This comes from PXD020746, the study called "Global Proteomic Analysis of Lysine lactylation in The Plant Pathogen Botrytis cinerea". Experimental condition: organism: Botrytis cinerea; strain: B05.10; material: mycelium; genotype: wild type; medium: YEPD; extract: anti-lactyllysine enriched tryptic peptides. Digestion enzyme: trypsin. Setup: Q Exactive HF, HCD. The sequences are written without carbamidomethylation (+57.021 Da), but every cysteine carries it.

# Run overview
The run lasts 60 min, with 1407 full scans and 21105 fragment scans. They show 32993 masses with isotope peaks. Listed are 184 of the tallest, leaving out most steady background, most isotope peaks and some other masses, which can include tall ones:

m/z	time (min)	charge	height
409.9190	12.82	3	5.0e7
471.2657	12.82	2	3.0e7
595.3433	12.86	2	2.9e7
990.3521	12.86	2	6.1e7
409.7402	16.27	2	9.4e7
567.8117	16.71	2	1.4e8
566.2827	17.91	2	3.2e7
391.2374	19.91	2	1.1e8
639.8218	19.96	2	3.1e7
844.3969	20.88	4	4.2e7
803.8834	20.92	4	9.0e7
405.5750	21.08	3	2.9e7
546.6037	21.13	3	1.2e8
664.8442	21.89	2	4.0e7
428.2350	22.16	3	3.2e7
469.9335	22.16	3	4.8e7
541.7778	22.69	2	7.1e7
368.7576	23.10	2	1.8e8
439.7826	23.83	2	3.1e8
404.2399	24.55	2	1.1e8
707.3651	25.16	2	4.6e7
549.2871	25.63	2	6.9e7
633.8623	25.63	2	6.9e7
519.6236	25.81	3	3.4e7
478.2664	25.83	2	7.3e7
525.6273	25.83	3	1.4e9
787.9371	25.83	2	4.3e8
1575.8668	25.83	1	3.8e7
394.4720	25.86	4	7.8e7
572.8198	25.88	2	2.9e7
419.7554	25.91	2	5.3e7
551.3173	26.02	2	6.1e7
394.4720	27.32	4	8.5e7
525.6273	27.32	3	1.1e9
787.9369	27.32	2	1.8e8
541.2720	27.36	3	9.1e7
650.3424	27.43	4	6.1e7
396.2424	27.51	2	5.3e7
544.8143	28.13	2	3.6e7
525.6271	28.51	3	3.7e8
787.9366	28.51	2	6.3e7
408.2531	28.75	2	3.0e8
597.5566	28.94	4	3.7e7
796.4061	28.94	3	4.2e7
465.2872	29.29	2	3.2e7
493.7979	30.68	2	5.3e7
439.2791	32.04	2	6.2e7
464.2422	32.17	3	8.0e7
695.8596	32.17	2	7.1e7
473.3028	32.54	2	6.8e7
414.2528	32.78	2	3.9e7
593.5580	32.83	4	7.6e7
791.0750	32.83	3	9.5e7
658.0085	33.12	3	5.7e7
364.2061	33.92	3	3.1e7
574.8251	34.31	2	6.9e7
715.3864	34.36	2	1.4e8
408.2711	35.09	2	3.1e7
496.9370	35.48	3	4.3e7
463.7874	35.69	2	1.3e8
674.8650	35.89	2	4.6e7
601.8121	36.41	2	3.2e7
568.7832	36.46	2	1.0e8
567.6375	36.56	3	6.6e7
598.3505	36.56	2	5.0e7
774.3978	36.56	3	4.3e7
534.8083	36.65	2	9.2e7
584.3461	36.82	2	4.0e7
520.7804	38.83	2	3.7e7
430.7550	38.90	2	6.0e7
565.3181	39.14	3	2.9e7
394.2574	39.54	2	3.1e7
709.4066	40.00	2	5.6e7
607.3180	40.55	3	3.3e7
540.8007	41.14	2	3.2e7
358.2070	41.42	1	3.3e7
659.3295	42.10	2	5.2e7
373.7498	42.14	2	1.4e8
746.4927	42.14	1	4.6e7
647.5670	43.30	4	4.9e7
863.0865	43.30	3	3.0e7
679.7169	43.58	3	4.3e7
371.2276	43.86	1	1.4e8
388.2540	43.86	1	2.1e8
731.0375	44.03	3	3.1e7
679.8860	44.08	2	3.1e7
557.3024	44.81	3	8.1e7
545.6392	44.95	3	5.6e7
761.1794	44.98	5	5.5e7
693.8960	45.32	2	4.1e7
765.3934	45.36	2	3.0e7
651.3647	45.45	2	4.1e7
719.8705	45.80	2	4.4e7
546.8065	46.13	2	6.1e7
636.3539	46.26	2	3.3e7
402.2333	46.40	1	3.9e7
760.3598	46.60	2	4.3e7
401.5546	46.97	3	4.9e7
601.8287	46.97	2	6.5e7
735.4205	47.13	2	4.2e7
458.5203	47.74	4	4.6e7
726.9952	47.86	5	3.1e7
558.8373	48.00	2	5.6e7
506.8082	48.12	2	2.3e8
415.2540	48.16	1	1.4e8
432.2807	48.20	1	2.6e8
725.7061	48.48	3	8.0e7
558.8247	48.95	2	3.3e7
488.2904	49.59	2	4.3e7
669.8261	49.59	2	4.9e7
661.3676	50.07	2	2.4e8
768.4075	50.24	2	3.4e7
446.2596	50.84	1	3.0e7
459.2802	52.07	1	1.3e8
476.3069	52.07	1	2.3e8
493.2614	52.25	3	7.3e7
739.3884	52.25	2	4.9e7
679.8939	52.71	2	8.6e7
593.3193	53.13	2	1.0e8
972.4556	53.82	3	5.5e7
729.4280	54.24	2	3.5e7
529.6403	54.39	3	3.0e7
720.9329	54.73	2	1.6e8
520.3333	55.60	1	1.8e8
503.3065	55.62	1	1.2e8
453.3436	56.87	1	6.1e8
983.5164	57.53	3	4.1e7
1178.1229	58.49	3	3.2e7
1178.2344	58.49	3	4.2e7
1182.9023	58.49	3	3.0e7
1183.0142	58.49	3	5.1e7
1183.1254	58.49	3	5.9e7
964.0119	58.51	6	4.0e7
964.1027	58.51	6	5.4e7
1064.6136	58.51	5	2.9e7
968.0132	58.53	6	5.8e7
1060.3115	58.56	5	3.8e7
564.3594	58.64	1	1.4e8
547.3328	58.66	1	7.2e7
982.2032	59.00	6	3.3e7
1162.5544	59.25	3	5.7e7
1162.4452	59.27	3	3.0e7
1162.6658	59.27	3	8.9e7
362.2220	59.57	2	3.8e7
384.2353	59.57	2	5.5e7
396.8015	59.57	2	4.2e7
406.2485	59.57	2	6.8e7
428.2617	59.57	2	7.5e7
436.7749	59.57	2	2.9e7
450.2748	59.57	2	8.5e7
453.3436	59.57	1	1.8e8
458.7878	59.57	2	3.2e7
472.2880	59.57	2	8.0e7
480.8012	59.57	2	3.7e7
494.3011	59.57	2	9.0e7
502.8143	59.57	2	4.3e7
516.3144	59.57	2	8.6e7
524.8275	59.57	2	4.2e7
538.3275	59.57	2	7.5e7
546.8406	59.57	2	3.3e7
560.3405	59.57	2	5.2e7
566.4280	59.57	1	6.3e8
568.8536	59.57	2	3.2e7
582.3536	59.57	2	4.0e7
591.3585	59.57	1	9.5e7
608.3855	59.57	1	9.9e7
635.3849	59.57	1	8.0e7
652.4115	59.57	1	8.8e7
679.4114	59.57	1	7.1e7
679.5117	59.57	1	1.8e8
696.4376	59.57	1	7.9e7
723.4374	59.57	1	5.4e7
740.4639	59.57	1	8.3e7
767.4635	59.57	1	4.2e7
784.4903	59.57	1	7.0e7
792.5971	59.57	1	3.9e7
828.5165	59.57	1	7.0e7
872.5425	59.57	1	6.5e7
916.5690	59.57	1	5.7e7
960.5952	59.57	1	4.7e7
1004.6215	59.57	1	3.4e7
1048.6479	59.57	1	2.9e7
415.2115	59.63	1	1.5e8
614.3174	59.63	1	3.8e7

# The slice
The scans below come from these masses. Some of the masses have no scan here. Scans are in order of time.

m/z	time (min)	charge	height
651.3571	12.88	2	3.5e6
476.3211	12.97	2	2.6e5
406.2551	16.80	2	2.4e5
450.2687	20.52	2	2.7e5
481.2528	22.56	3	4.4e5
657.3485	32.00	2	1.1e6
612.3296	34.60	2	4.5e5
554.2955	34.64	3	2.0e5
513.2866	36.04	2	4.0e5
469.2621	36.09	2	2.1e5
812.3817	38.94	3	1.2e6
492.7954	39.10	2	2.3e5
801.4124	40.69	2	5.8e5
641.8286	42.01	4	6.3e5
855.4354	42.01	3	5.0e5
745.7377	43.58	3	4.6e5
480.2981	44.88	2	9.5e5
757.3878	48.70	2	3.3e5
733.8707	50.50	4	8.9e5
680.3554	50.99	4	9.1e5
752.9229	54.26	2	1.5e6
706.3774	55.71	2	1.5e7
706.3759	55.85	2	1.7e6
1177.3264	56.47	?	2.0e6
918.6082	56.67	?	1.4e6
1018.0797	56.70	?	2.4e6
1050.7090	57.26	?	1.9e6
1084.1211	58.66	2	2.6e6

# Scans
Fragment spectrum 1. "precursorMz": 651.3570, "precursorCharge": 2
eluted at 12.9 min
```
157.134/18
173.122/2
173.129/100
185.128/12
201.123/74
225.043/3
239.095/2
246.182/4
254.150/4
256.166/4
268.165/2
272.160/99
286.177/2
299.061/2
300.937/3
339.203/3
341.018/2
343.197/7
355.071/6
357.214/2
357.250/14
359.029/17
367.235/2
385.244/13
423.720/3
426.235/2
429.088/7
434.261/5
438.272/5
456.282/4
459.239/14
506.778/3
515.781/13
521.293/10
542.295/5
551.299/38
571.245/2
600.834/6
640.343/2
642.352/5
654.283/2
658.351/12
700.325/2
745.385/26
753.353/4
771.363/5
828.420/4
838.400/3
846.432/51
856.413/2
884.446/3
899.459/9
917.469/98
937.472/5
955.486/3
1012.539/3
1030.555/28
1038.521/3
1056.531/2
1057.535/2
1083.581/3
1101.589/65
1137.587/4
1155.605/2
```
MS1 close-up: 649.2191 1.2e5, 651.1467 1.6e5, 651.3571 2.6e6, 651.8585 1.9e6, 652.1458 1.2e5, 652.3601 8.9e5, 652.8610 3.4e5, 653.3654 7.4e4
Suggested sequence: TVAIATSHSSTVK (99%)
Fragment ions: 157.134 (internal AI-CO), 173.129 (a2), 185.128 (internal AI), 201.123 (b2), 246.182 (y2), 254.150 (b3-H2O), 256.166 (internal AIA), 268.165 (internal IAT-H2O), 272.160 (b3), 286.177 (internal IAT), 357.214 (internal AIAT), 357.250 (a4), 367.235 (b4-H2O), 385.244 (b4), 423.720 (y8++), 434.261 (y4), 438.272 (b5-H2O), 456.282 (b5), 459.239 (y9++), 506.778 (y10-H2O++), 515.781 (y10++), 521.293 (y5), 542.295 (y11-H2O++), 551.299 (y11++), 600.834 (y12++), 640.343 (y6-H2O), 642.352 (precursor-H2O++), 658.351 (y6), 745.385 (y7), 828.420 (y8-H2O), 846.432 (y8), 899.459 (y9-H2O), 917.469 (y9), 937.472 (b10-H2O), 955.486 (b10), 1012.539 (y10-H2O), 1030.555 (y10), 1038.521 (b11-H2O), 1056.531 (b11), 1057.535 (b11 isotope), 1083.581 (y11-H2O), 1101.589 (y11), 1137.587 (b12-H2O), 1155.605 (b12)

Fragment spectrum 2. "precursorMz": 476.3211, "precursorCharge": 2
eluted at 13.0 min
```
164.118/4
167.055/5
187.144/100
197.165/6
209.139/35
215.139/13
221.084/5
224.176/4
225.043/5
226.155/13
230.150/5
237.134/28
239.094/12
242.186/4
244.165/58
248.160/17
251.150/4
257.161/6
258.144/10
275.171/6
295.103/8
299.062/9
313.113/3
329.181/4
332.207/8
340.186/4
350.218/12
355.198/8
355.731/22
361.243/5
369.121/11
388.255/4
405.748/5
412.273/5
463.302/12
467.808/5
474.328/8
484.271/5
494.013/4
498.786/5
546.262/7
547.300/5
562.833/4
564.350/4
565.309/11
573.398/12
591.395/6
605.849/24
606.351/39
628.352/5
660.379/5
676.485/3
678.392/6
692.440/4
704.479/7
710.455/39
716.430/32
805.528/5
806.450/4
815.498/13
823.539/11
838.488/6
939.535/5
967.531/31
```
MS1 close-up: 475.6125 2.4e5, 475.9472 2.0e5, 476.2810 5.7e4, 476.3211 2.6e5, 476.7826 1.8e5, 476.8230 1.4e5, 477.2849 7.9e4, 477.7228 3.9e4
Suggested sequence: KIHVLITK (99%)
Fragment ions: 224.176 (b2-H2O), 230.150 (y2-H2O), 242.186 (b2), 248.160 (y2), 350.218 (internal IHV), 355.731 (y6++), 361.243 (y3), 412.273 (y7++), 463.302 (internal IHVL), 467.808 (precursor-NH3++), 474.328 (y4), 573.398 (y5), 591.395 (b5), 676.485 (a6), 692.440 (y6-H2O), 704.479 (b6), 710.455 (y6), 805.528 (b7), 823.539 (y7)

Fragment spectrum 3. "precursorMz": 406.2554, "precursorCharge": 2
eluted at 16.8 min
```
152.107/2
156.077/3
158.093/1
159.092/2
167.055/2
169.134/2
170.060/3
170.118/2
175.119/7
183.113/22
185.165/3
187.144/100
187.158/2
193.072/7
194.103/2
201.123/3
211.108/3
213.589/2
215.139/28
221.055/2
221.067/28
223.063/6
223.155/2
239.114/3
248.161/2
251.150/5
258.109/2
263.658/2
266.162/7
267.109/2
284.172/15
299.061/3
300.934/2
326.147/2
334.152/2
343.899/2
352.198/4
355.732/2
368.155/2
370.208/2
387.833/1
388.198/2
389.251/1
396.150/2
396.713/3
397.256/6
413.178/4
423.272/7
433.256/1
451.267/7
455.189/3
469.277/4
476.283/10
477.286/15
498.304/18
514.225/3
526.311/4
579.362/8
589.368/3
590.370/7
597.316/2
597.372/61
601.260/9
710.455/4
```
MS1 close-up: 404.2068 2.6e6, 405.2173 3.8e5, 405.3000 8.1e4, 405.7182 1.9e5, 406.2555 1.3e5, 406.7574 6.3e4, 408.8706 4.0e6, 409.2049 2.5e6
Suggested sequence: TLVTLHK (95%)
Fragment ions: 183.113 (internal VT-H2O), 187.144 (a2), 201.123 (internal VT), 215.139 (b2), 223.155 (internal LH-CO), 251.150 (internal LH), 266.162 (y2-H2O), 284.172 (y2), 352.198 (internal TLH), 355.732 (y6++), 397.256 (y3), 451.267 (internal VTLH), 498.304 (y4), 579.362 (y5-H2O), 597.372 (y5), 710.455 (y6)

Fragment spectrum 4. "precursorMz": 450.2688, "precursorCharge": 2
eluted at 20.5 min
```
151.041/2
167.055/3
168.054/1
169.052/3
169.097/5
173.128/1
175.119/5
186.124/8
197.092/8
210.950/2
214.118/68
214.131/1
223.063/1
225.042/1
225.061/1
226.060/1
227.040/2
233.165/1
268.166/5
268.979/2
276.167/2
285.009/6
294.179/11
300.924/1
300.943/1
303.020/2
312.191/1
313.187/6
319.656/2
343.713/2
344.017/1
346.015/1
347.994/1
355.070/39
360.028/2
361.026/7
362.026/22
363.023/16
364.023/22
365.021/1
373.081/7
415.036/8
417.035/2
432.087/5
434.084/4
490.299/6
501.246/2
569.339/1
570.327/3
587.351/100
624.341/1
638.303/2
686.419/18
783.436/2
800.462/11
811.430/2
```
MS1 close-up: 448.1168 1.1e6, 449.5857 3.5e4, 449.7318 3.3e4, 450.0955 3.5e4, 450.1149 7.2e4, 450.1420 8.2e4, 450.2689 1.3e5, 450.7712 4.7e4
Suggested sequence: VNVPK(hib)TR (90%)
Fragment ions: 175.119 (y1), 186.124 (a2), 197.092 (b2-NH3), 214.118 (b2), 276.167 (y2), 294.179 (y4++), 312.191 (internal PK(hib)), 313.187 (b3), 343.713 (y5++), 490.299 (y3), 569.339 (y4-H2O), 570.327 (y4-NH3), 587.351 (y4), 686.419 (y5), 783.436 (y6-NH3), 800.462 (y6)

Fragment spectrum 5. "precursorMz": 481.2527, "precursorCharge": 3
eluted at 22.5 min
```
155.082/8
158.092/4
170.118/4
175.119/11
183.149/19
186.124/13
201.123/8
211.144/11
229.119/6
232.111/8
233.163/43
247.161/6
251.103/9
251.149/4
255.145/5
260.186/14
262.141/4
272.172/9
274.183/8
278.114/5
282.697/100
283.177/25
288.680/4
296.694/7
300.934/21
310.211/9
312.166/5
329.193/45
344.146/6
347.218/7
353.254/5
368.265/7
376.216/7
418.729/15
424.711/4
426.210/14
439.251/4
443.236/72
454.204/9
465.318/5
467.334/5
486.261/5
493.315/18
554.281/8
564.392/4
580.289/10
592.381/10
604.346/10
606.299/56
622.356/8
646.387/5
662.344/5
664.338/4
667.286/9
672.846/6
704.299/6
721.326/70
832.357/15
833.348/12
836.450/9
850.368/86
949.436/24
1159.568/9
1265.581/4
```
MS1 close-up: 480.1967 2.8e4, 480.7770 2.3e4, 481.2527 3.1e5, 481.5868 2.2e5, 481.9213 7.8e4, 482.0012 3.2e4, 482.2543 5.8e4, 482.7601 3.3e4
Suggested sequence: PGKPIVEDYNGPR (99%)
Fragment ions: 155.082 (b2), 158.092 (y1-NH3), 175.119 (y1), 183.149 (internal PI-CO), 186.124 (internal GK), 201.123 (internal VE-CO), 211.144 (internal PI), 229.119 (internal VE), 247.161 (b5++), 255.145 (y2-NH3), 272.172 (y2), 278.114 (internal YN), 283.177 (b3), 296.694 (b6++), 310.211 (internal PIV), 312.166 (y3-NH3), 329.193 (y3), 344.146 (internal VED), 418.729 (b8++), 426.210 (y4-NH3), 443.236 (y4), 465.318 (a5), 493.315 (b5), 554.281 (internal PIVED), 580.289 (y10++), 592.381 (b6), 606.299 (y5), 664.338 (y12-NH3++), 672.846 (y12++), 704.299 (y6-NH3), 721.326 (y6), 832.357 (y7-H2O), 833.348 (y7-NH3), 836.450 (b8), 850.368 (y7), 949.436 (y8), 1159.568 (y10)

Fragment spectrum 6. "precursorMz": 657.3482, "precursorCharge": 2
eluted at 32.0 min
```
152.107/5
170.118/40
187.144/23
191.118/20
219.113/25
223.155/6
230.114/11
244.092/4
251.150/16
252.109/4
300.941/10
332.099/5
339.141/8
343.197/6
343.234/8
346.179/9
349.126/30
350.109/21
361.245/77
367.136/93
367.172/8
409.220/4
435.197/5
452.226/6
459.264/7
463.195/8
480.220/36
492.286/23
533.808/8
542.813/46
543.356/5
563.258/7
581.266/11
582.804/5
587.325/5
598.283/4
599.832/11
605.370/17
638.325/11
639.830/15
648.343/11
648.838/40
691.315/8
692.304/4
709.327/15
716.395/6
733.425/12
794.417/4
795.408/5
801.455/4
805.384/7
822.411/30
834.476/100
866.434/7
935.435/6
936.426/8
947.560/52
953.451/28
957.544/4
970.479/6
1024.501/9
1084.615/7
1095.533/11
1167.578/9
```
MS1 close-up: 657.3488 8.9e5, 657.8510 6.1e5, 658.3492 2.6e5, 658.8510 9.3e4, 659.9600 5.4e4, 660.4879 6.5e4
Suggested sequence: DNHLTQLMK(hib)K (70%); DNHLTQLMKK(hib) (20%)
Too few site-determining ions to place the modification firmly.
Fragment ions, taking the likeliest candidate: 223.155 (internal HL-CO), 230.114 (internal TQ), 251.150 (internal HL), 252.109 (internal NH), 339.141 (a3), 343.197 (internal LTQ), 343.234 (y2-H2O), 346.179 (internal MK(hib)), 349.126 (b3-H2O), 350.109 (b3-NH3), 361.245 (y2), 367.136 (b3), 452.226 (a4), 459.264 (internal LMK(hib)), 463.195 (b4-NH3), 480.220 (b4), 492.286 (y3), 533.808 (y8-H2O++), 542.813 (y8++), 563.258 (b5-H2O), 581.266 (b5), 587.325 (internal QLMK(hib)), 599.832 (y9++), 605.370 (y4), 648.343 (precursor-H2O++), 648.838 (precursor-NH3++), 691.315 (b6-H2O), 692.304 (b6-NH3), 709.327 (b6), 716.395 (y5-NH3), 733.425 (y5), 794.417 (a7), 805.384 (b7-NH3), 822.411 (b7), 834.476 (y6), 935.435 (b8-H2O), 936.426 (b8-NH3), 947.560 (y7), 953.451 (b8), 1084.615 (y8), 1167.578 (b9)

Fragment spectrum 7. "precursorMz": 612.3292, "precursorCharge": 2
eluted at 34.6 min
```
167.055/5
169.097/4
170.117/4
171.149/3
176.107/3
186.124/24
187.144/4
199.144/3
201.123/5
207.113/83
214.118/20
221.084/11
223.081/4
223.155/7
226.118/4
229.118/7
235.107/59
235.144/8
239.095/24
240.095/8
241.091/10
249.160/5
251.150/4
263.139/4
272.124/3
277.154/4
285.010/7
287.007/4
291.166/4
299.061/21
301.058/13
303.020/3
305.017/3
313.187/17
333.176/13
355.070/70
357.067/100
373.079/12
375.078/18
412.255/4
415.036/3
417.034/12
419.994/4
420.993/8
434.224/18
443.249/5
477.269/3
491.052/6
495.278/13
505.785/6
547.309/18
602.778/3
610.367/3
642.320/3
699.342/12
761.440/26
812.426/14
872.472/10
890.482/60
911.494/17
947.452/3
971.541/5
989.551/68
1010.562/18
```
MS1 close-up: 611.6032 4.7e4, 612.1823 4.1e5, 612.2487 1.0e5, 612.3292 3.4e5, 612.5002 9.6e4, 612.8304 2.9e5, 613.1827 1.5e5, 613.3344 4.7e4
Suggested sequence: AYVEK(hib)LTGEK (90%)
Fragment ions: 207.113 (a2), 235.107 (b2), 333.176 (y3), 434.224 (y4), 443.249 (internal VEK(hib)), 495.278 (y8++), 547.309 (y5), 761.440 (y6), 872.472 (y7-H2O), 890.482 (y7), 971.541 (y8-H2O), 989.551 (y8)

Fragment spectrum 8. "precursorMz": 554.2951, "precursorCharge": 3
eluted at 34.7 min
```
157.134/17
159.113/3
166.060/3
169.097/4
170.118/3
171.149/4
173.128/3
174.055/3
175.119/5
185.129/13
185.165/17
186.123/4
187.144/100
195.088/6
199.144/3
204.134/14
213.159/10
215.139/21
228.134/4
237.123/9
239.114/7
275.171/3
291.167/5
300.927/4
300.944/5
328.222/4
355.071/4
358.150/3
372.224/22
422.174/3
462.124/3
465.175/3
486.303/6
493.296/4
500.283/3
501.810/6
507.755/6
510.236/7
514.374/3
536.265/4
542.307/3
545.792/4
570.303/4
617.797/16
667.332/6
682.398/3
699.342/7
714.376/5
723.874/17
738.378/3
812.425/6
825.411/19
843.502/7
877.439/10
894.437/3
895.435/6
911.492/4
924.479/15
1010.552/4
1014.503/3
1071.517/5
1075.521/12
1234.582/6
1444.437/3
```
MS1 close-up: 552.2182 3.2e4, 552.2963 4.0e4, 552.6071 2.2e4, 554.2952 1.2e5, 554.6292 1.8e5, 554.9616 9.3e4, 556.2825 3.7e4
Suggested sequence: TILVYGHYDVQPAGK (99%)
Fragment ions: 169.097 (internal PA), 185.165 (internal LV-CO), 186.123 (y2-H2O), 187.144 (a2), 195.088 (internal GH), 204.134 (y2), 213.159 (internal LV), 215.139 (b2), 228.134 (internal VQ), 275.171 (y3), 328.222 (b3), 358.150 (internal YGH), 372.224 (y4), 500.283 (y5), 507.755 (y9++), 536.265 (y10++), 617.797 (y11++), 667.332 (y12++), 714.376 (y7), 723.874 (y13++), 877.439 (y8), 1014.503 (y9), 1071.517 (y10), 1234.582 (y11)

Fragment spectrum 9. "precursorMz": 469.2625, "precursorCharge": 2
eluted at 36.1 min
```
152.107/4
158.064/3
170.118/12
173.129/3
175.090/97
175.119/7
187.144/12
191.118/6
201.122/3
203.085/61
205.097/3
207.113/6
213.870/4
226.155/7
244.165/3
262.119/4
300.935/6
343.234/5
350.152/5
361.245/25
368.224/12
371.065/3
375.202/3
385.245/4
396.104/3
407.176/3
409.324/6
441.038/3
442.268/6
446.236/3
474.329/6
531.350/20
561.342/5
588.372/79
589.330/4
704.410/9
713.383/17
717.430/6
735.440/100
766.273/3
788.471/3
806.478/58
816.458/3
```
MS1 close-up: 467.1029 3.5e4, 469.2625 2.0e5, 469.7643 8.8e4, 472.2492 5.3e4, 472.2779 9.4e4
Suggested sequence: MAFGGLK(hib)K (85%); something unlisted (15%)
Fragment ions: 175.090 (a2), 203.085 (b2), 205.097 (internal FG), 262.119 (internal FGG), 343.234 (y2-H2O), 350.152 (b3), 361.245 (y2), 368.224 (y6++), 375.202 (internal FGGL), 385.245 (internal GLK(hib)), 407.176 (b4), 442.268 (internal GGLK(hib)), 474.329 (y3), 531.350 (y4), 588.372 (y5), 735.440 (y6), 806.478 (y7)

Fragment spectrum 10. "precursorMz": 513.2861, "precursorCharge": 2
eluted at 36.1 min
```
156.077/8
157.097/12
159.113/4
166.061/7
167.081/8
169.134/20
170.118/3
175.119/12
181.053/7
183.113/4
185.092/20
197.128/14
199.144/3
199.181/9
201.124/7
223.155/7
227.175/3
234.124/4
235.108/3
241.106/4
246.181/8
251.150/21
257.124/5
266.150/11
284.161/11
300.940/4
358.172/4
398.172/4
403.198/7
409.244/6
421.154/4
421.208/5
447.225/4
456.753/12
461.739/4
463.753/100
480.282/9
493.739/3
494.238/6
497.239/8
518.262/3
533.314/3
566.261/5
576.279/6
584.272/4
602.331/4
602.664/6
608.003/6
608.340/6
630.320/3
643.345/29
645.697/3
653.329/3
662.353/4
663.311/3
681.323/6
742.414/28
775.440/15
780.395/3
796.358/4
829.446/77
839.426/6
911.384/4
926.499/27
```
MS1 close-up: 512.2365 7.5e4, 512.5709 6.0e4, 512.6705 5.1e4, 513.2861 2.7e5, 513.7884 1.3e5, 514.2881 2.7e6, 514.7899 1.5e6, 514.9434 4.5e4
Suggested sequence: VPSVYAYVK (99%)
Fragment ions: 157.097 (internal PS-CO), 167.081 (internal PS-H2O), 169.134 (a2), 185.092 (internal PS), 197.128 (b2), 235.108 (internal YA), 246.181 (y2), 266.150 (b3-H2O), 284.161 (b3), 398.172 (internal YAY), 409.244 (y3), 421.208 (internal SVYA), 447.225 (internal PSVY), 463.753 (y8++), 480.282 (y4), 497.239 (internal VYAY), 518.262 (internal PSVYA), 643.345 (y5), 681.323 (internal PSVYAY), 742.414 (y6), 780.395 (b7), 829.446 (y7), 926.499 (y8)

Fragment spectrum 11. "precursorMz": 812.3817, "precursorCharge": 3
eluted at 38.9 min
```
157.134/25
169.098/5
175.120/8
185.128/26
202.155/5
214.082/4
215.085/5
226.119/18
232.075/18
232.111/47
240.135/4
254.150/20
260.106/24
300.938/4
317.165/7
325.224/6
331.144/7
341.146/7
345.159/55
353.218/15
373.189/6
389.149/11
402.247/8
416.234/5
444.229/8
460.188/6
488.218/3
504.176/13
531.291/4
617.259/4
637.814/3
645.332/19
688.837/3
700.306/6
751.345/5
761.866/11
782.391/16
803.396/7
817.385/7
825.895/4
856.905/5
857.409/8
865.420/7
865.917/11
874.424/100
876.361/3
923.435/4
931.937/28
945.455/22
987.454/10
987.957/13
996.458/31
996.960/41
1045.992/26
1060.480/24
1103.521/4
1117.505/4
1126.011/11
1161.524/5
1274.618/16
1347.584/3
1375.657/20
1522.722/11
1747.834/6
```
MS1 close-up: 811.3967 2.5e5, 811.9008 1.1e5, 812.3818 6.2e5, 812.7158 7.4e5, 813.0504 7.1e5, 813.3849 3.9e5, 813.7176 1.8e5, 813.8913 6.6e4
Suggested sequence: IACVEDPQFTK(hib)DYHNENLR (90%)
Fragment ions: 157.134 (a2), 175.120 (y1), 185.128 (b2), 226.119 (internal PQ), 232.075 (internal AC), 232.111 (internal CV-CO), 260.106 (internal CV), 317.165 (a3), 331.144 (internal ACV), 341.146 (internal DPQ), 345.159 (b3), 373.189 (internal PQF), 389.149 (internal CVE), 402.247 (y3), 416.234 (a4), 444.229 (b4), 460.188 (internal ACVE), 488.218 (internal DPQF), 504.176 (internal CVED), 531.291 (y4), 637.814 (y9++), 645.332 (y5), 761.866 (y11++), 782.391 (y6), 803.396 (internal PQFTK(hib)D), 817.385 (y12-NH3++), 825.895 (y12++), 865.420 (y13-H2O++), 865.917 (y13-NH3++), 874.424 (y13++), 923.435 (y14-NH3++), 931.937 (y14++), 945.455 (y7), 987.454 (y15-H2O++), 987.957 (y15-NH3++), 996.458 (y15++), 996.960 (y15++ isotope), 1045.992 (y16++), 1060.480 (b9), 1117.505 (y17-NH3++), 1126.011 (y17++), 1161.524 (b10), 1274.618 (y9), 1375.657 (b11), 1522.722 (y11), 1747.834 (y13)

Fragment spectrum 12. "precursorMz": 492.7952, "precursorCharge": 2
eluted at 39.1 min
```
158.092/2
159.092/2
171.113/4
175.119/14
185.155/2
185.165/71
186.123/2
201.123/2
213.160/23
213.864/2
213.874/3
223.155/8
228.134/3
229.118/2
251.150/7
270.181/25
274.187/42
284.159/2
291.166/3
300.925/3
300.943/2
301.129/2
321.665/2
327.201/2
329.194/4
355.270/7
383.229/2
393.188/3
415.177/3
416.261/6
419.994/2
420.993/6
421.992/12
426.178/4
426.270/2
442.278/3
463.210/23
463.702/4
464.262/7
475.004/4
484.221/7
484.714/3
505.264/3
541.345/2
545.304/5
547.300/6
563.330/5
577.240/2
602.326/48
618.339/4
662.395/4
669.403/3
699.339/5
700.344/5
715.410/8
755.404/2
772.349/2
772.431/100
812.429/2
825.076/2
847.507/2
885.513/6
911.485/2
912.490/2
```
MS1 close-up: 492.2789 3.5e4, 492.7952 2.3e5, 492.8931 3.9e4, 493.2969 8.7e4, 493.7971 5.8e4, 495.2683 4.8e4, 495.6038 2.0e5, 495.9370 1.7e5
Suggested sequence: VIGIGGVDVR (99%)
Fragment ions: 158.092 (y1-NH3), 171.113 (internal IG), 175.119 (y1), 185.165 (a2), 213.160 (b2), 228.134 (internal GIG), 270.181 (b3), 274.187 (y2), 327.201 (internal IGGV), 545.304 (y5), 602.326 (y6), 715.410 (y7), 755.404 (y8-NH3), 772.431 (y8), 885.513 (y9)

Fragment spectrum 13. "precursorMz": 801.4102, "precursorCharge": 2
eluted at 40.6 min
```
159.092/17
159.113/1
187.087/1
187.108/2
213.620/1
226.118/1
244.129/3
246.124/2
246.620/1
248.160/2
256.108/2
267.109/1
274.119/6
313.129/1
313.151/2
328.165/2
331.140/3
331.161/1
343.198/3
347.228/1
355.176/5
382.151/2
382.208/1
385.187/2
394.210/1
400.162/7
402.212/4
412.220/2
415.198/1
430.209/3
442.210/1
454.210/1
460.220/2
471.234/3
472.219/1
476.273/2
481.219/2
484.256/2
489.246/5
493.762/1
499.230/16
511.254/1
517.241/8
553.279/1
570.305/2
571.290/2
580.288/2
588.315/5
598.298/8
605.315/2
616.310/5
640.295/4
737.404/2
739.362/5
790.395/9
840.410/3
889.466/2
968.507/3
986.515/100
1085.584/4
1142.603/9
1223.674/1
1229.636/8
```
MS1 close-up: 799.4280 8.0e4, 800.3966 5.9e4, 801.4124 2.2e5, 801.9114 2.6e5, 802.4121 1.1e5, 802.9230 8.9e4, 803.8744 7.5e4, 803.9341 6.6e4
Suggested sequence: VSWSGVPVGQEEVTK (99%)
Fragment ions: 159.092 (Imm-W), 159.113 (a2), 187.108 (b2), 226.118 (internal SGV-H2O), 244.129 (internal SGV), 246.124 (internal SW-CO), 248.160 (y2), 256.108 (internal SW-H2O), 274.119 (internal SW), 313.129 (internal WSG-H2O), 331.140 (internal WSG), 347.228 (y3), 355.176 (b3-H2O), 382.208 (internal PVGQ), 430.209 (internal WSGV), 442.210 (b4-H2O), 460.220 (b4), 476.273 (y4), 489.246 (a5), 493.762 (y9++), 499.230 (b5-H2O), 511.254 (internal PVGQE), 517.241 (b5), 588.315 (a6), 598.298 (b6-H2O), 605.315 (y5), 616.310 (b6), 640.295 (internal PVGQEE), 790.395 (y7), 889.466 (y8), 968.507 (y9-H2O), 986.515 (y9), 1085.584 (y10), 1142.603 (y11), 1229.636 (y12)

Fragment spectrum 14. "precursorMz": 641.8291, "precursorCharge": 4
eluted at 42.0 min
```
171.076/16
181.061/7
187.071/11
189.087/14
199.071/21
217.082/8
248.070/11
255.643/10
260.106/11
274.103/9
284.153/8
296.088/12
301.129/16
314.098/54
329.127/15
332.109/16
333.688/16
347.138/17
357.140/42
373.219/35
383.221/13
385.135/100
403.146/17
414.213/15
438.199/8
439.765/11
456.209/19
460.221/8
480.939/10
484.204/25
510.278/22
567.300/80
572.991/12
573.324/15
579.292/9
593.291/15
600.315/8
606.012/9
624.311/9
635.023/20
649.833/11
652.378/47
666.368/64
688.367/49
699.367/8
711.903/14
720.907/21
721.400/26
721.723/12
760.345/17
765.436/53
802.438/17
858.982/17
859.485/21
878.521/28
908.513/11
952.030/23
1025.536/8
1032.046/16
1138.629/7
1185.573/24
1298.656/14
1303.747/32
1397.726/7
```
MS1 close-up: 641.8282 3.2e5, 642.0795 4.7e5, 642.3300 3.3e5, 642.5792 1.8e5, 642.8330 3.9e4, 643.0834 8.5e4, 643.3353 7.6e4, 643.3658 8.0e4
Suggested sequence: ESDAVCSVLYHPATGVIVVGHPTR (99%)
Fragment ions: 187.071 (internal DA), 189.087 (a2), 199.071 (b2-H2O), 217.082 (b2), 248.070 (internal CS), 255.643 (y4++), 260.106 (internal VC), 274.103 (internal SDA), 284.153 (y5++), 301.129 (internal YH), 314.098 (b3-H2O), 329.127 (internal VCS-H2O), 332.109 (b3), 333.688 (y6++), 347.138 (internal VCS), 373.219 (y3), 383.221 (y7++), 385.135 (b4-H2O), 403.146 (b4), 414.213 (internal LYH), 439.765 (y8++), 460.221 (internal CSVL), 480.939 (y14+++), 484.204 (b5-H2O), 510.278 (y4), 567.300 (y5), 572.991 (y16+++), 573.324 (y16+++ isotope), 606.012 (y17+++), 635.023 (y18+++), 652.378 (y13++), 666.368 (y6), 688.367 (y19+++), 711.903 (y14-H2O++), 720.907 (y14++), 765.436 (y7), 802.438 (y15++), 858.982 (y16++), 859.485 (y16++ isotope), 878.521 (y8), 908.513 (y17++), 952.030 (y18++), 1032.046 (y19++), 1303.747 (y13)

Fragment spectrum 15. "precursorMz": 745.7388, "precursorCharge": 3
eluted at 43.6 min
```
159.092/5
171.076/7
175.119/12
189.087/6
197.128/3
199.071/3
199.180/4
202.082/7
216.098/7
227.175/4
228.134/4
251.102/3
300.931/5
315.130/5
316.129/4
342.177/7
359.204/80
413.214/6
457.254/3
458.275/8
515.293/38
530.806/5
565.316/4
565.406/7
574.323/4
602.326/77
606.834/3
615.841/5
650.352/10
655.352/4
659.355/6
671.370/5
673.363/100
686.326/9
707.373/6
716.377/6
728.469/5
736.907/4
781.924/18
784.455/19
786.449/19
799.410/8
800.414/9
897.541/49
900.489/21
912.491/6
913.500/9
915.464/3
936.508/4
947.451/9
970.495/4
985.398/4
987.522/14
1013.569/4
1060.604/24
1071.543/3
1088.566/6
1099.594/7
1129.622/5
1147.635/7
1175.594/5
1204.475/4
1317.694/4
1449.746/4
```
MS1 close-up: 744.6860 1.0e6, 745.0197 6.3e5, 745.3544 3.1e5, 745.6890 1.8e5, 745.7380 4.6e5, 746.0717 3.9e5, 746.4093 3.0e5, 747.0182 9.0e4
Suggested sequence: SGTSPKLLIYSTSNLASGVPSR (98%)
Fragment ions: 171.076 (internal TS-H2O), 175.119 (y1), 189.087 (internal TS), 197.128 (internal VP), 199.180 (internal LL-CO), 202.082 (internal SN), 216.098 (internal ASG), 227.175 (internal LL), 228.134 (internal NL), 251.102 (internal YS), 315.130 (b4-H2O), 342.177 (y3-NH3), 359.204 (y3), 458.275 (y4), 515.293 (y5), 530.806 (b10++), 565.316 (b11-H2O++), 565.406 (internal PKLLI), 574.323 (b11++), 602.326 (y6), 615.841 (b12-H2O++), 655.352 (y7-H2O), 659.355 (b13-H2O++), 671.370 (b7), 673.363 (y7), 716.377 (b14-H2O++), 728.469 (internal PKLLIY), 781.924 (b15++), 784.455 (b8), 786.449 (y8), 897.541 (b9), 900.489 (y9), 970.495 (y10-NH3), 987.522 (y10), 1060.604 (b10), 1071.543 (y11-NH3), 1088.566 (y11), 1129.622 (b11-H2O), 1147.635 (b11), 1175.594 (y12), 1317.694 (b13-H2O), 1449.746 (b14)

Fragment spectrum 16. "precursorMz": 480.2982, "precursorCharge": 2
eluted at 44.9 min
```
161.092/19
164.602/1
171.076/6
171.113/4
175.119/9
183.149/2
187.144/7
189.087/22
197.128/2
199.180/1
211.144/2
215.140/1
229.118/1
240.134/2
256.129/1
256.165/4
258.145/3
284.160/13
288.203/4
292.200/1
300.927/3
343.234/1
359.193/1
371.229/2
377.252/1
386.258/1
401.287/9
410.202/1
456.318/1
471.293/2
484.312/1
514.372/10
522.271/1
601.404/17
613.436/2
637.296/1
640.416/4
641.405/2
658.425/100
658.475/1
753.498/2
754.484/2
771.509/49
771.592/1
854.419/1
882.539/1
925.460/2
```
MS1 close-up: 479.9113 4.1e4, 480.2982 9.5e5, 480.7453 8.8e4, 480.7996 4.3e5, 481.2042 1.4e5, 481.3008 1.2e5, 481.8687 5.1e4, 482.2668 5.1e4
Suggested sequence: STIGSLLLR (98%)
Fragment ions: 161.092 (a2), 171.076 (b2-H2O), 171.113 (internal IG), 175.119 (y1), 187.144 (internal TI-CO), 189.087 (b2), 197.128 (internal TI-H2O), 215.140 (internal TI), 240.134 (internal IGS-H2O), 258.145 (internal IGS), 284.160 (b3-H2O), 288.203 (y2), 292.200 (y5-H2O++), 359.193 (b4), 371.229 (internal IGSL), 377.252 (y7-H2O++), 386.258 (y7++), 401.287 (y3), 471.293 (precursor-H2O++), 514.372 (y4), 601.404 (y5), 640.416 (y6-H2O), 658.425 (y6), 753.498 (y7-H2O), 754.484 (y7-NH3), 771.509 (y7)

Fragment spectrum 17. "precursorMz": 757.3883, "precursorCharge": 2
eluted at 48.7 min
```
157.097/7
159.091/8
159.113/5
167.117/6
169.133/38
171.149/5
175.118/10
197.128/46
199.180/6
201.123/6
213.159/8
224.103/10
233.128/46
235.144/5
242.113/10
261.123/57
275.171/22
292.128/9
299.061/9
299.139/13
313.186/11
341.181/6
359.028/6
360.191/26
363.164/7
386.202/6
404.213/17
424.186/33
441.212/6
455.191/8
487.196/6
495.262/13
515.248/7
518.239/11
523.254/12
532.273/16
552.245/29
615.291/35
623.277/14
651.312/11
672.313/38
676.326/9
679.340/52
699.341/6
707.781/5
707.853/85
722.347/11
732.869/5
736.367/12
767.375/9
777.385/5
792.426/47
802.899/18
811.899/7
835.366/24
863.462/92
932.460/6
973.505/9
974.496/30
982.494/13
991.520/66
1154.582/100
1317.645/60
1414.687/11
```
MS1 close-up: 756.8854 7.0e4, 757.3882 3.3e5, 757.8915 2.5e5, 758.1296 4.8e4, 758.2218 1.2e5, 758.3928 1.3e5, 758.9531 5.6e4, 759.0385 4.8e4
Suggested sequence: VPYYQALFQEGAK (99%)
Fragment ions: 169.133 (a2), 197.128 (b2), 201.123 (y2-NH3), 233.128 (internal PY-CO), 261.123 (internal PY), 275.171 (y3), 292.128 (internal YQ), 313.186 (internal QAL), 360.191 (b3), 363.164 (internal YQA), 386.202 (y4-H2O), 404.213 (y4), 424.186 (internal PYY), 455.191 (internal YYQ), 495.262 (a4), 515.248 (y5-NH3), 523.254 (b4), 532.273 (y5), 552.245 (internal PYYQ), 623.277 (internal PYYQA), 651.312 (b5), 679.340 (y6), 699.341 (y12-NH3++), 707.853 (y12++), 722.347 (b6), 736.367 (internal PYYQAL), 792.426 (y7), 863.462 (y8), 973.505 (y9-H2O), 974.496 (y9-NH3), 982.494 (b8), 991.520 (y9), 1154.582 (y10), 1317.645 (y11), 1414.687 (y12)

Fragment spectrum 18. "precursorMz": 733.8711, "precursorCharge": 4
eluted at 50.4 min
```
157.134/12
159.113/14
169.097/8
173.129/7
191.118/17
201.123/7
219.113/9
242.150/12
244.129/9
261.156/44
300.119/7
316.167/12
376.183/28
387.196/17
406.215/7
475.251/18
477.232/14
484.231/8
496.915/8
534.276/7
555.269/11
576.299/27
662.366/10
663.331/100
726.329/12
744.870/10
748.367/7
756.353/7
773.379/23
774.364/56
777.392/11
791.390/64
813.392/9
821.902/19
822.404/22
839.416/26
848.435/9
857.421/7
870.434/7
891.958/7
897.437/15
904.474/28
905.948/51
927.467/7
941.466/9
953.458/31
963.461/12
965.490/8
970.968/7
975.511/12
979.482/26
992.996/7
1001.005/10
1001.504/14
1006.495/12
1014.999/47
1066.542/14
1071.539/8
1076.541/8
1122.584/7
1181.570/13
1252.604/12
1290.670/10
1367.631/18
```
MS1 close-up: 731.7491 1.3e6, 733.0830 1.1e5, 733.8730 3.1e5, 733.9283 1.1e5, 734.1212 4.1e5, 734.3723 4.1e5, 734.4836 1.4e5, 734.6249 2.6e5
Suggested sequence: AFGAHAGNLNLDADKFPAFAIQSTVDNK (99%)
Fragment ions: 169.097 (internal PA), 173.129 (internal TV-CO), 191.118 (a2), 201.123 (internal TV), 219.113 (b2), 242.150 (internal IQ), 244.129 (y2-NH3), 261.156 (y2), 316.167 (internal FPA), 376.183 (y3), 387.196 (y7-H2O++), 475.251 (y4), 477.232 (b10++), 484.231 (b5), 555.269 (b6), 576.299 (y5), 663.331 (y6), 726.329 (b8), 748.367 (b15++), 773.379 (y7-H2O), 774.364 (y7-NH3), 791.390 (y7), 813.392 (b16-NH3++), 821.902 (b16++), 822.404 (b16++ isotope), 839.416 (b9), 870.434 (b17++), 897.437 (b18-NH3++), 904.474 (y8), 905.948 (b18++), 953.458 (b10), 970.968 (b19-NH3++), 975.511 (y9), 979.482 (b19++), 1006.495 (b20-NH3++), 1014.999 (b20++), 1066.542 (b11), 1071.539 (b21++), 1122.584 (y10), 1181.570 (b12), 1252.604 (b13), 1290.670 (y12), 1367.631 (b14)

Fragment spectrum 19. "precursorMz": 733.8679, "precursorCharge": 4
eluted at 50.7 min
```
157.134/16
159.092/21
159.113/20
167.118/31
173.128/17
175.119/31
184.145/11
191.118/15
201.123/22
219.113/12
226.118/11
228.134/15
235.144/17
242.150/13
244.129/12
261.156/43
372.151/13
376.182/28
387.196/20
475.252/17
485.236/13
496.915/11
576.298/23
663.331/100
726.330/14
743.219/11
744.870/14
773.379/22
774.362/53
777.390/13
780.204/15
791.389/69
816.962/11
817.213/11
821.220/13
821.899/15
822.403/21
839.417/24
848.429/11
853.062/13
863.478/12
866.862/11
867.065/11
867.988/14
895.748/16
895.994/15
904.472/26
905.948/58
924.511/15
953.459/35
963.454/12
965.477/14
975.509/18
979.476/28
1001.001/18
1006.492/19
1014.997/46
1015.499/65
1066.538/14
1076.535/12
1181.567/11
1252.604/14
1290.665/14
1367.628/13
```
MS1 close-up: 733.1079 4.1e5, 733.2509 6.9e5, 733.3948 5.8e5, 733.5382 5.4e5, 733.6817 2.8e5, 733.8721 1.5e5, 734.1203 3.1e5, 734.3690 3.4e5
The same precursor as scan 18 and at about the same time. The peaks in common include that scan's y3, y4, y5, y6, y7, y8, y9 and y12.
Suggested sequence: AFGAHAGNLNLDADKFPAFAIQSTVDNK (99%)
Fragment ions: 173.128 (internal TV-CO), 191.118 (a2), 201.123 (internal TV), 219.113 (b2), 228.134 (internal NL), 242.150 (internal IQ), 244.129 (y2-NH3), 261.156 (y2), 376.182 (y3), 387.196 (y7-H2O++), 475.252 (y4), 576.298 (y5), 663.331 (y6), 726.330 (b8), 773.379 (y7-H2O), 774.362 (y7-NH3), 791.389 (y7), 821.899 (b16++), 822.403 (b16++ isotope), 839.417 (b9), 904.472 (y8), 905.948 (b18++), 953.459 (b10), 975.509 (y9), 979.476 (b19++), 1006.492 (b20-NH3++), 1014.997 (b20++), 1015.499 (b20++ isotope), 1066.538 (b11), 1181.567 (b12), 1252.604 (b13), 1290.665 (y12), 1367.628 (b14)

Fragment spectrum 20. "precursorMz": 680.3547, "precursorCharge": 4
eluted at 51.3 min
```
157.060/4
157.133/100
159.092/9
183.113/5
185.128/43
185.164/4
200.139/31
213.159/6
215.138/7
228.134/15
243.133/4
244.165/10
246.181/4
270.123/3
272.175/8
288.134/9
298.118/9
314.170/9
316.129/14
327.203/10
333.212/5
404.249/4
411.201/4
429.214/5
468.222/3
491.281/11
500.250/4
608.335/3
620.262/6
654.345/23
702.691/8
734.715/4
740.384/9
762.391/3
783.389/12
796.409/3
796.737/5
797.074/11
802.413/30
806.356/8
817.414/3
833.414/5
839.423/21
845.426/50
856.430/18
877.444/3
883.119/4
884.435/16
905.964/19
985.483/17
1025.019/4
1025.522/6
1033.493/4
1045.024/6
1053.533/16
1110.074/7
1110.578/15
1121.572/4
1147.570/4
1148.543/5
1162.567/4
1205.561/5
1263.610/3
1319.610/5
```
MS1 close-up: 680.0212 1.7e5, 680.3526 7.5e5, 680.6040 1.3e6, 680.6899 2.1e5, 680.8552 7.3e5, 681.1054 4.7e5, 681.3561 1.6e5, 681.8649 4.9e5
Suggested sequence: ALEWLGFIRNKANGYTTEYSASVK (99%)
Fragment ions: 157.133 (a2), 159.092 (Imm-W), 185.128 (b2), 200.139 (internal KA), 215.138 (internal LE-CO), 243.133 (internal LE), 246.181 (y2), 288.134 (internal EW-CO), 298.118 (internal EW-H2O), 314.170 (b3), 316.129 (internal EW), 333.212 (y3), 404.249 (y4), 411.201 (internal LEW-H2O), 429.214 (internal LEW), 491.281 (y5), 500.250 (b4), 654.345 (y6), 702.691 (y19+++), 740.384 (y20+++), 783.389 (y7), 802.413 (y21+++), 845.426 (y22+++), 883.119 (y23+++), 884.435 (y8), 985.483 (y9), 1025.019 (y18++), 1025.522 (y18++ isotope), 1045.024 (y19-NH3++), 1053.533 (y19++), 1110.074 (y20++), 1110.578 (y20++ isotope), 1148.543 (y10), 1205.561 (y11), 1319.610 (y12)

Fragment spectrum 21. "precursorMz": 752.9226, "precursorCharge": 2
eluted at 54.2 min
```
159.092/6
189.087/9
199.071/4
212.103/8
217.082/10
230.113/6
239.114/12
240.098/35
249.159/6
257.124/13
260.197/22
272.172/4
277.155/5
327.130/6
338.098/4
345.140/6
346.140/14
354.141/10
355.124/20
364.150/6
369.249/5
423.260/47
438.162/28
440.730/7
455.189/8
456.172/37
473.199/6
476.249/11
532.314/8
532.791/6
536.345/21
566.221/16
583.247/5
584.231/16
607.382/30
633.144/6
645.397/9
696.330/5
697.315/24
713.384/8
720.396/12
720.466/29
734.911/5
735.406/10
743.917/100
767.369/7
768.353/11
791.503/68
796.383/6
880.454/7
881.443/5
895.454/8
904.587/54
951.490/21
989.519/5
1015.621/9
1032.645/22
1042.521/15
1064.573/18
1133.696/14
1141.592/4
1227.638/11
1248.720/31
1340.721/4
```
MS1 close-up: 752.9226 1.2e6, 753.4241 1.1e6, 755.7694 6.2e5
Suggested sequence: QQDTQLALAIYLK (99%)
Fragment ions: 189.087 (internal DT-CO), 199.071 (internal DT-H2O), 212.103 (internal TQ-H2O), 217.082 (internal DT), 230.113 (internal TQ), 239.114 (b2-H2O), 240.098 (b2-NH3), 249.159 (internal IY-CO), 257.124 (b2), 260.197 (y2), 277.155 (internal IY), 327.130 (internal QDT-H2O), 345.140 (internal QDT), 354.141 (b3-H2O), 355.124 (b3-NH3), 369.249 (internal LALA), 423.260 (y3), 455.189 (b4-H2O), 456.172 (b4-NH3), 473.199 (b4), 536.345 (y4), 583.247 (b5-H2O), 584.231 (b5-NH3), 607.382 (y5), 696.330 (b6-H2O), 697.315 (b6-NH3), 720.466 (y6), 743.917 (precursor-H2O++), 767.369 (b7-H2O), 768.353 (b7-NH3), 791.503 (y7), 880.454 (b8-H2O), 881.443 (b8-NH3), 904.587 (y8), 951.490 (b9-H2O), 1015.621 (y9-NH3), 1032.645 (y9), 1064.573 (b10-H2O), 1133.696 (y10), 1227.638 (b11-H2O), 1248.720 (y11), 1340.721 (b12-H2O)

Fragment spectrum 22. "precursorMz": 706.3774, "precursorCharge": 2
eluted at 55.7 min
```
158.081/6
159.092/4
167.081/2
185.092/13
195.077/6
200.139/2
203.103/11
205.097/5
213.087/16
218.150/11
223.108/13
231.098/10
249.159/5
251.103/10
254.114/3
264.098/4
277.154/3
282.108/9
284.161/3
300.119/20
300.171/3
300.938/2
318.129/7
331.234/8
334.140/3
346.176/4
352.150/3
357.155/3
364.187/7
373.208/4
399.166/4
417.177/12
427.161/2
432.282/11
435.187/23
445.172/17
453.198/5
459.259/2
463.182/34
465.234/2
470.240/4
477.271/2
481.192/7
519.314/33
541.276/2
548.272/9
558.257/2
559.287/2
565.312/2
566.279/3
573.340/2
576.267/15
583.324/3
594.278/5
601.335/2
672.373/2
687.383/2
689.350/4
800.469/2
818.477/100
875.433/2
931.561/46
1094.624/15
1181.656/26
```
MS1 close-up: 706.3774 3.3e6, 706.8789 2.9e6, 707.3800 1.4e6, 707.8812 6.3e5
Suggested sequence: ETSYILWSTLAK (99%)
Fragment ions: 159.092 (Imm-W), 200.139 (y2-H2O), 203.103 (a2), 213.087 (b2-H2O), 218.150 (y2), 223.108 (internal SY-CO), 231.098 (b2), 249.159 (internal YI-CO), 251.103 (internal SY), 277.154 (internal YI), 300.119 (b3-H2O), 300.171 (internal LW), 318.129 (b3), 331.234 (y3), 334.140 (internal TSY-H2O), 346.176 (internal SYI-H2O), 352.150 (internal TSY), 364.187 (internal SYI), 373.208 (internal STLA), 432.282 (y4), 453.198 (a4), 463.182 (b4-H2O), 465.234 (internal TSYI), 477.271 (internal SYIL), 481.192 (b4), 519.314 (y5), 566.279 (a5), 576.267 (b5-H2O), 594.278 (b5), 687.383 (y6-H2O), 689.350 (b6-H2O), 800.469 (y7-H2O), 818.477 (y7), 875.433 (b7-H2O), 931.561 (y8), 1094.624 (y9), 1181.656 (y10)

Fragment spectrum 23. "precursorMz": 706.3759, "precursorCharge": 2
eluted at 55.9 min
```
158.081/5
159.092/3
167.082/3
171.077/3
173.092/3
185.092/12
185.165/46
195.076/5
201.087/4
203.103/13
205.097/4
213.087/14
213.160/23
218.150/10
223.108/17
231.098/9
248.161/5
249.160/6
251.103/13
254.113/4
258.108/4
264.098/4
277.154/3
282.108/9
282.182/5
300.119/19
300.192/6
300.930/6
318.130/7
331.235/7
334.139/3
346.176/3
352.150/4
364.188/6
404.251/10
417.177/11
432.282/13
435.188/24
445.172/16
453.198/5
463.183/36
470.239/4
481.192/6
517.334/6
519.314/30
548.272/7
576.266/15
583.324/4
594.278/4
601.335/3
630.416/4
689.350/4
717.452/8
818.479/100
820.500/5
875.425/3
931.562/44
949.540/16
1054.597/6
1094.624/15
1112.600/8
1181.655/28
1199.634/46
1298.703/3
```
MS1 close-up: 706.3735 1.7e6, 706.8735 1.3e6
Same precursor as scan 22 and at about the same time. Recurring here: that scan's y2, y3, y4, y5, y7, y8, y9 and y10.
Suggested sequence: ETSYILWSTLAK (99%)
Fragment ions: 159.092 (Imm-W), 203.103 (a2), 213.087 (b2-H2O), 218.150 (y2), 223.108 (internal SY-CO), 231.098 (b2), 249.160 (internal YI-CO), 251.103 (internal SY), 277.154 (internal YI), 300.119 (b3-H2O), 318.130 (b3), 331.235 (y3), 334.139 (internal TSY-H2O), 346.176 (internal SYI-H2O), 352.150 (internal TSY), 364.188 (internal SYI), 432.282 (y4), 453.198 (a4), 463.183 (b4-H2O), 481.192 (b4), 519.314 (y5), 576.266 (b5-H2O), 594.278 (b5), 689.350 (b6-H2O), 818.479 (y7), 875.425 (b7-H2O), 931.562 (y8), 1094.624 (y9), 1181.655 (y10)

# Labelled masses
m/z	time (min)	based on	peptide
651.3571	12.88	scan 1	TVAIATSHSSTVK
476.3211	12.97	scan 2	KIHVLITK
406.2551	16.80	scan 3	TLVTLHK
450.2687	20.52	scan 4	VNVPK(hib)TR
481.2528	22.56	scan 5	PGKPIVEDYNGPR
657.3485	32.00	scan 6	DNHLTQLMK(hib)K (site uncertain)
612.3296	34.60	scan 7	AYVEK(hib)LTGEK
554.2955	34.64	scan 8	TILVYGHYDVQPAGK
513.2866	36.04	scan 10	VPSVYAYVK
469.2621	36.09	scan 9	MAFGGLK(hib)K
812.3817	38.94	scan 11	IACVEDPQFTK(hib)DYHNENLR
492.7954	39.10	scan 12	VIGIGGVDVR
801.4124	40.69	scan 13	VSWSGVPVGQEEVTK
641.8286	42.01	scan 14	ESDAVCSVLYHPATGVIVVGHPTR
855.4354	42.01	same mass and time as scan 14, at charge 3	ESDAVCSVLYHPATGVIVVGHPTR
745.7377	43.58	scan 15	SGTSPKLLIYSTSNLASGVPSR
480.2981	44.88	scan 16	STIGSLLLR
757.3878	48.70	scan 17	VPYYQALFQEGAK
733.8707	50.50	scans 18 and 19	AFGAHAGNLNLDADKFPAFAIQSTVDNK
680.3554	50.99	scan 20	ALEWLGFIRNKANGYTTEYSASVK
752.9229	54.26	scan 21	QQDTQLALAIYLK
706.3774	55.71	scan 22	ETSYILWSTLAK
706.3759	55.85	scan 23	ETSYILWSTLAK
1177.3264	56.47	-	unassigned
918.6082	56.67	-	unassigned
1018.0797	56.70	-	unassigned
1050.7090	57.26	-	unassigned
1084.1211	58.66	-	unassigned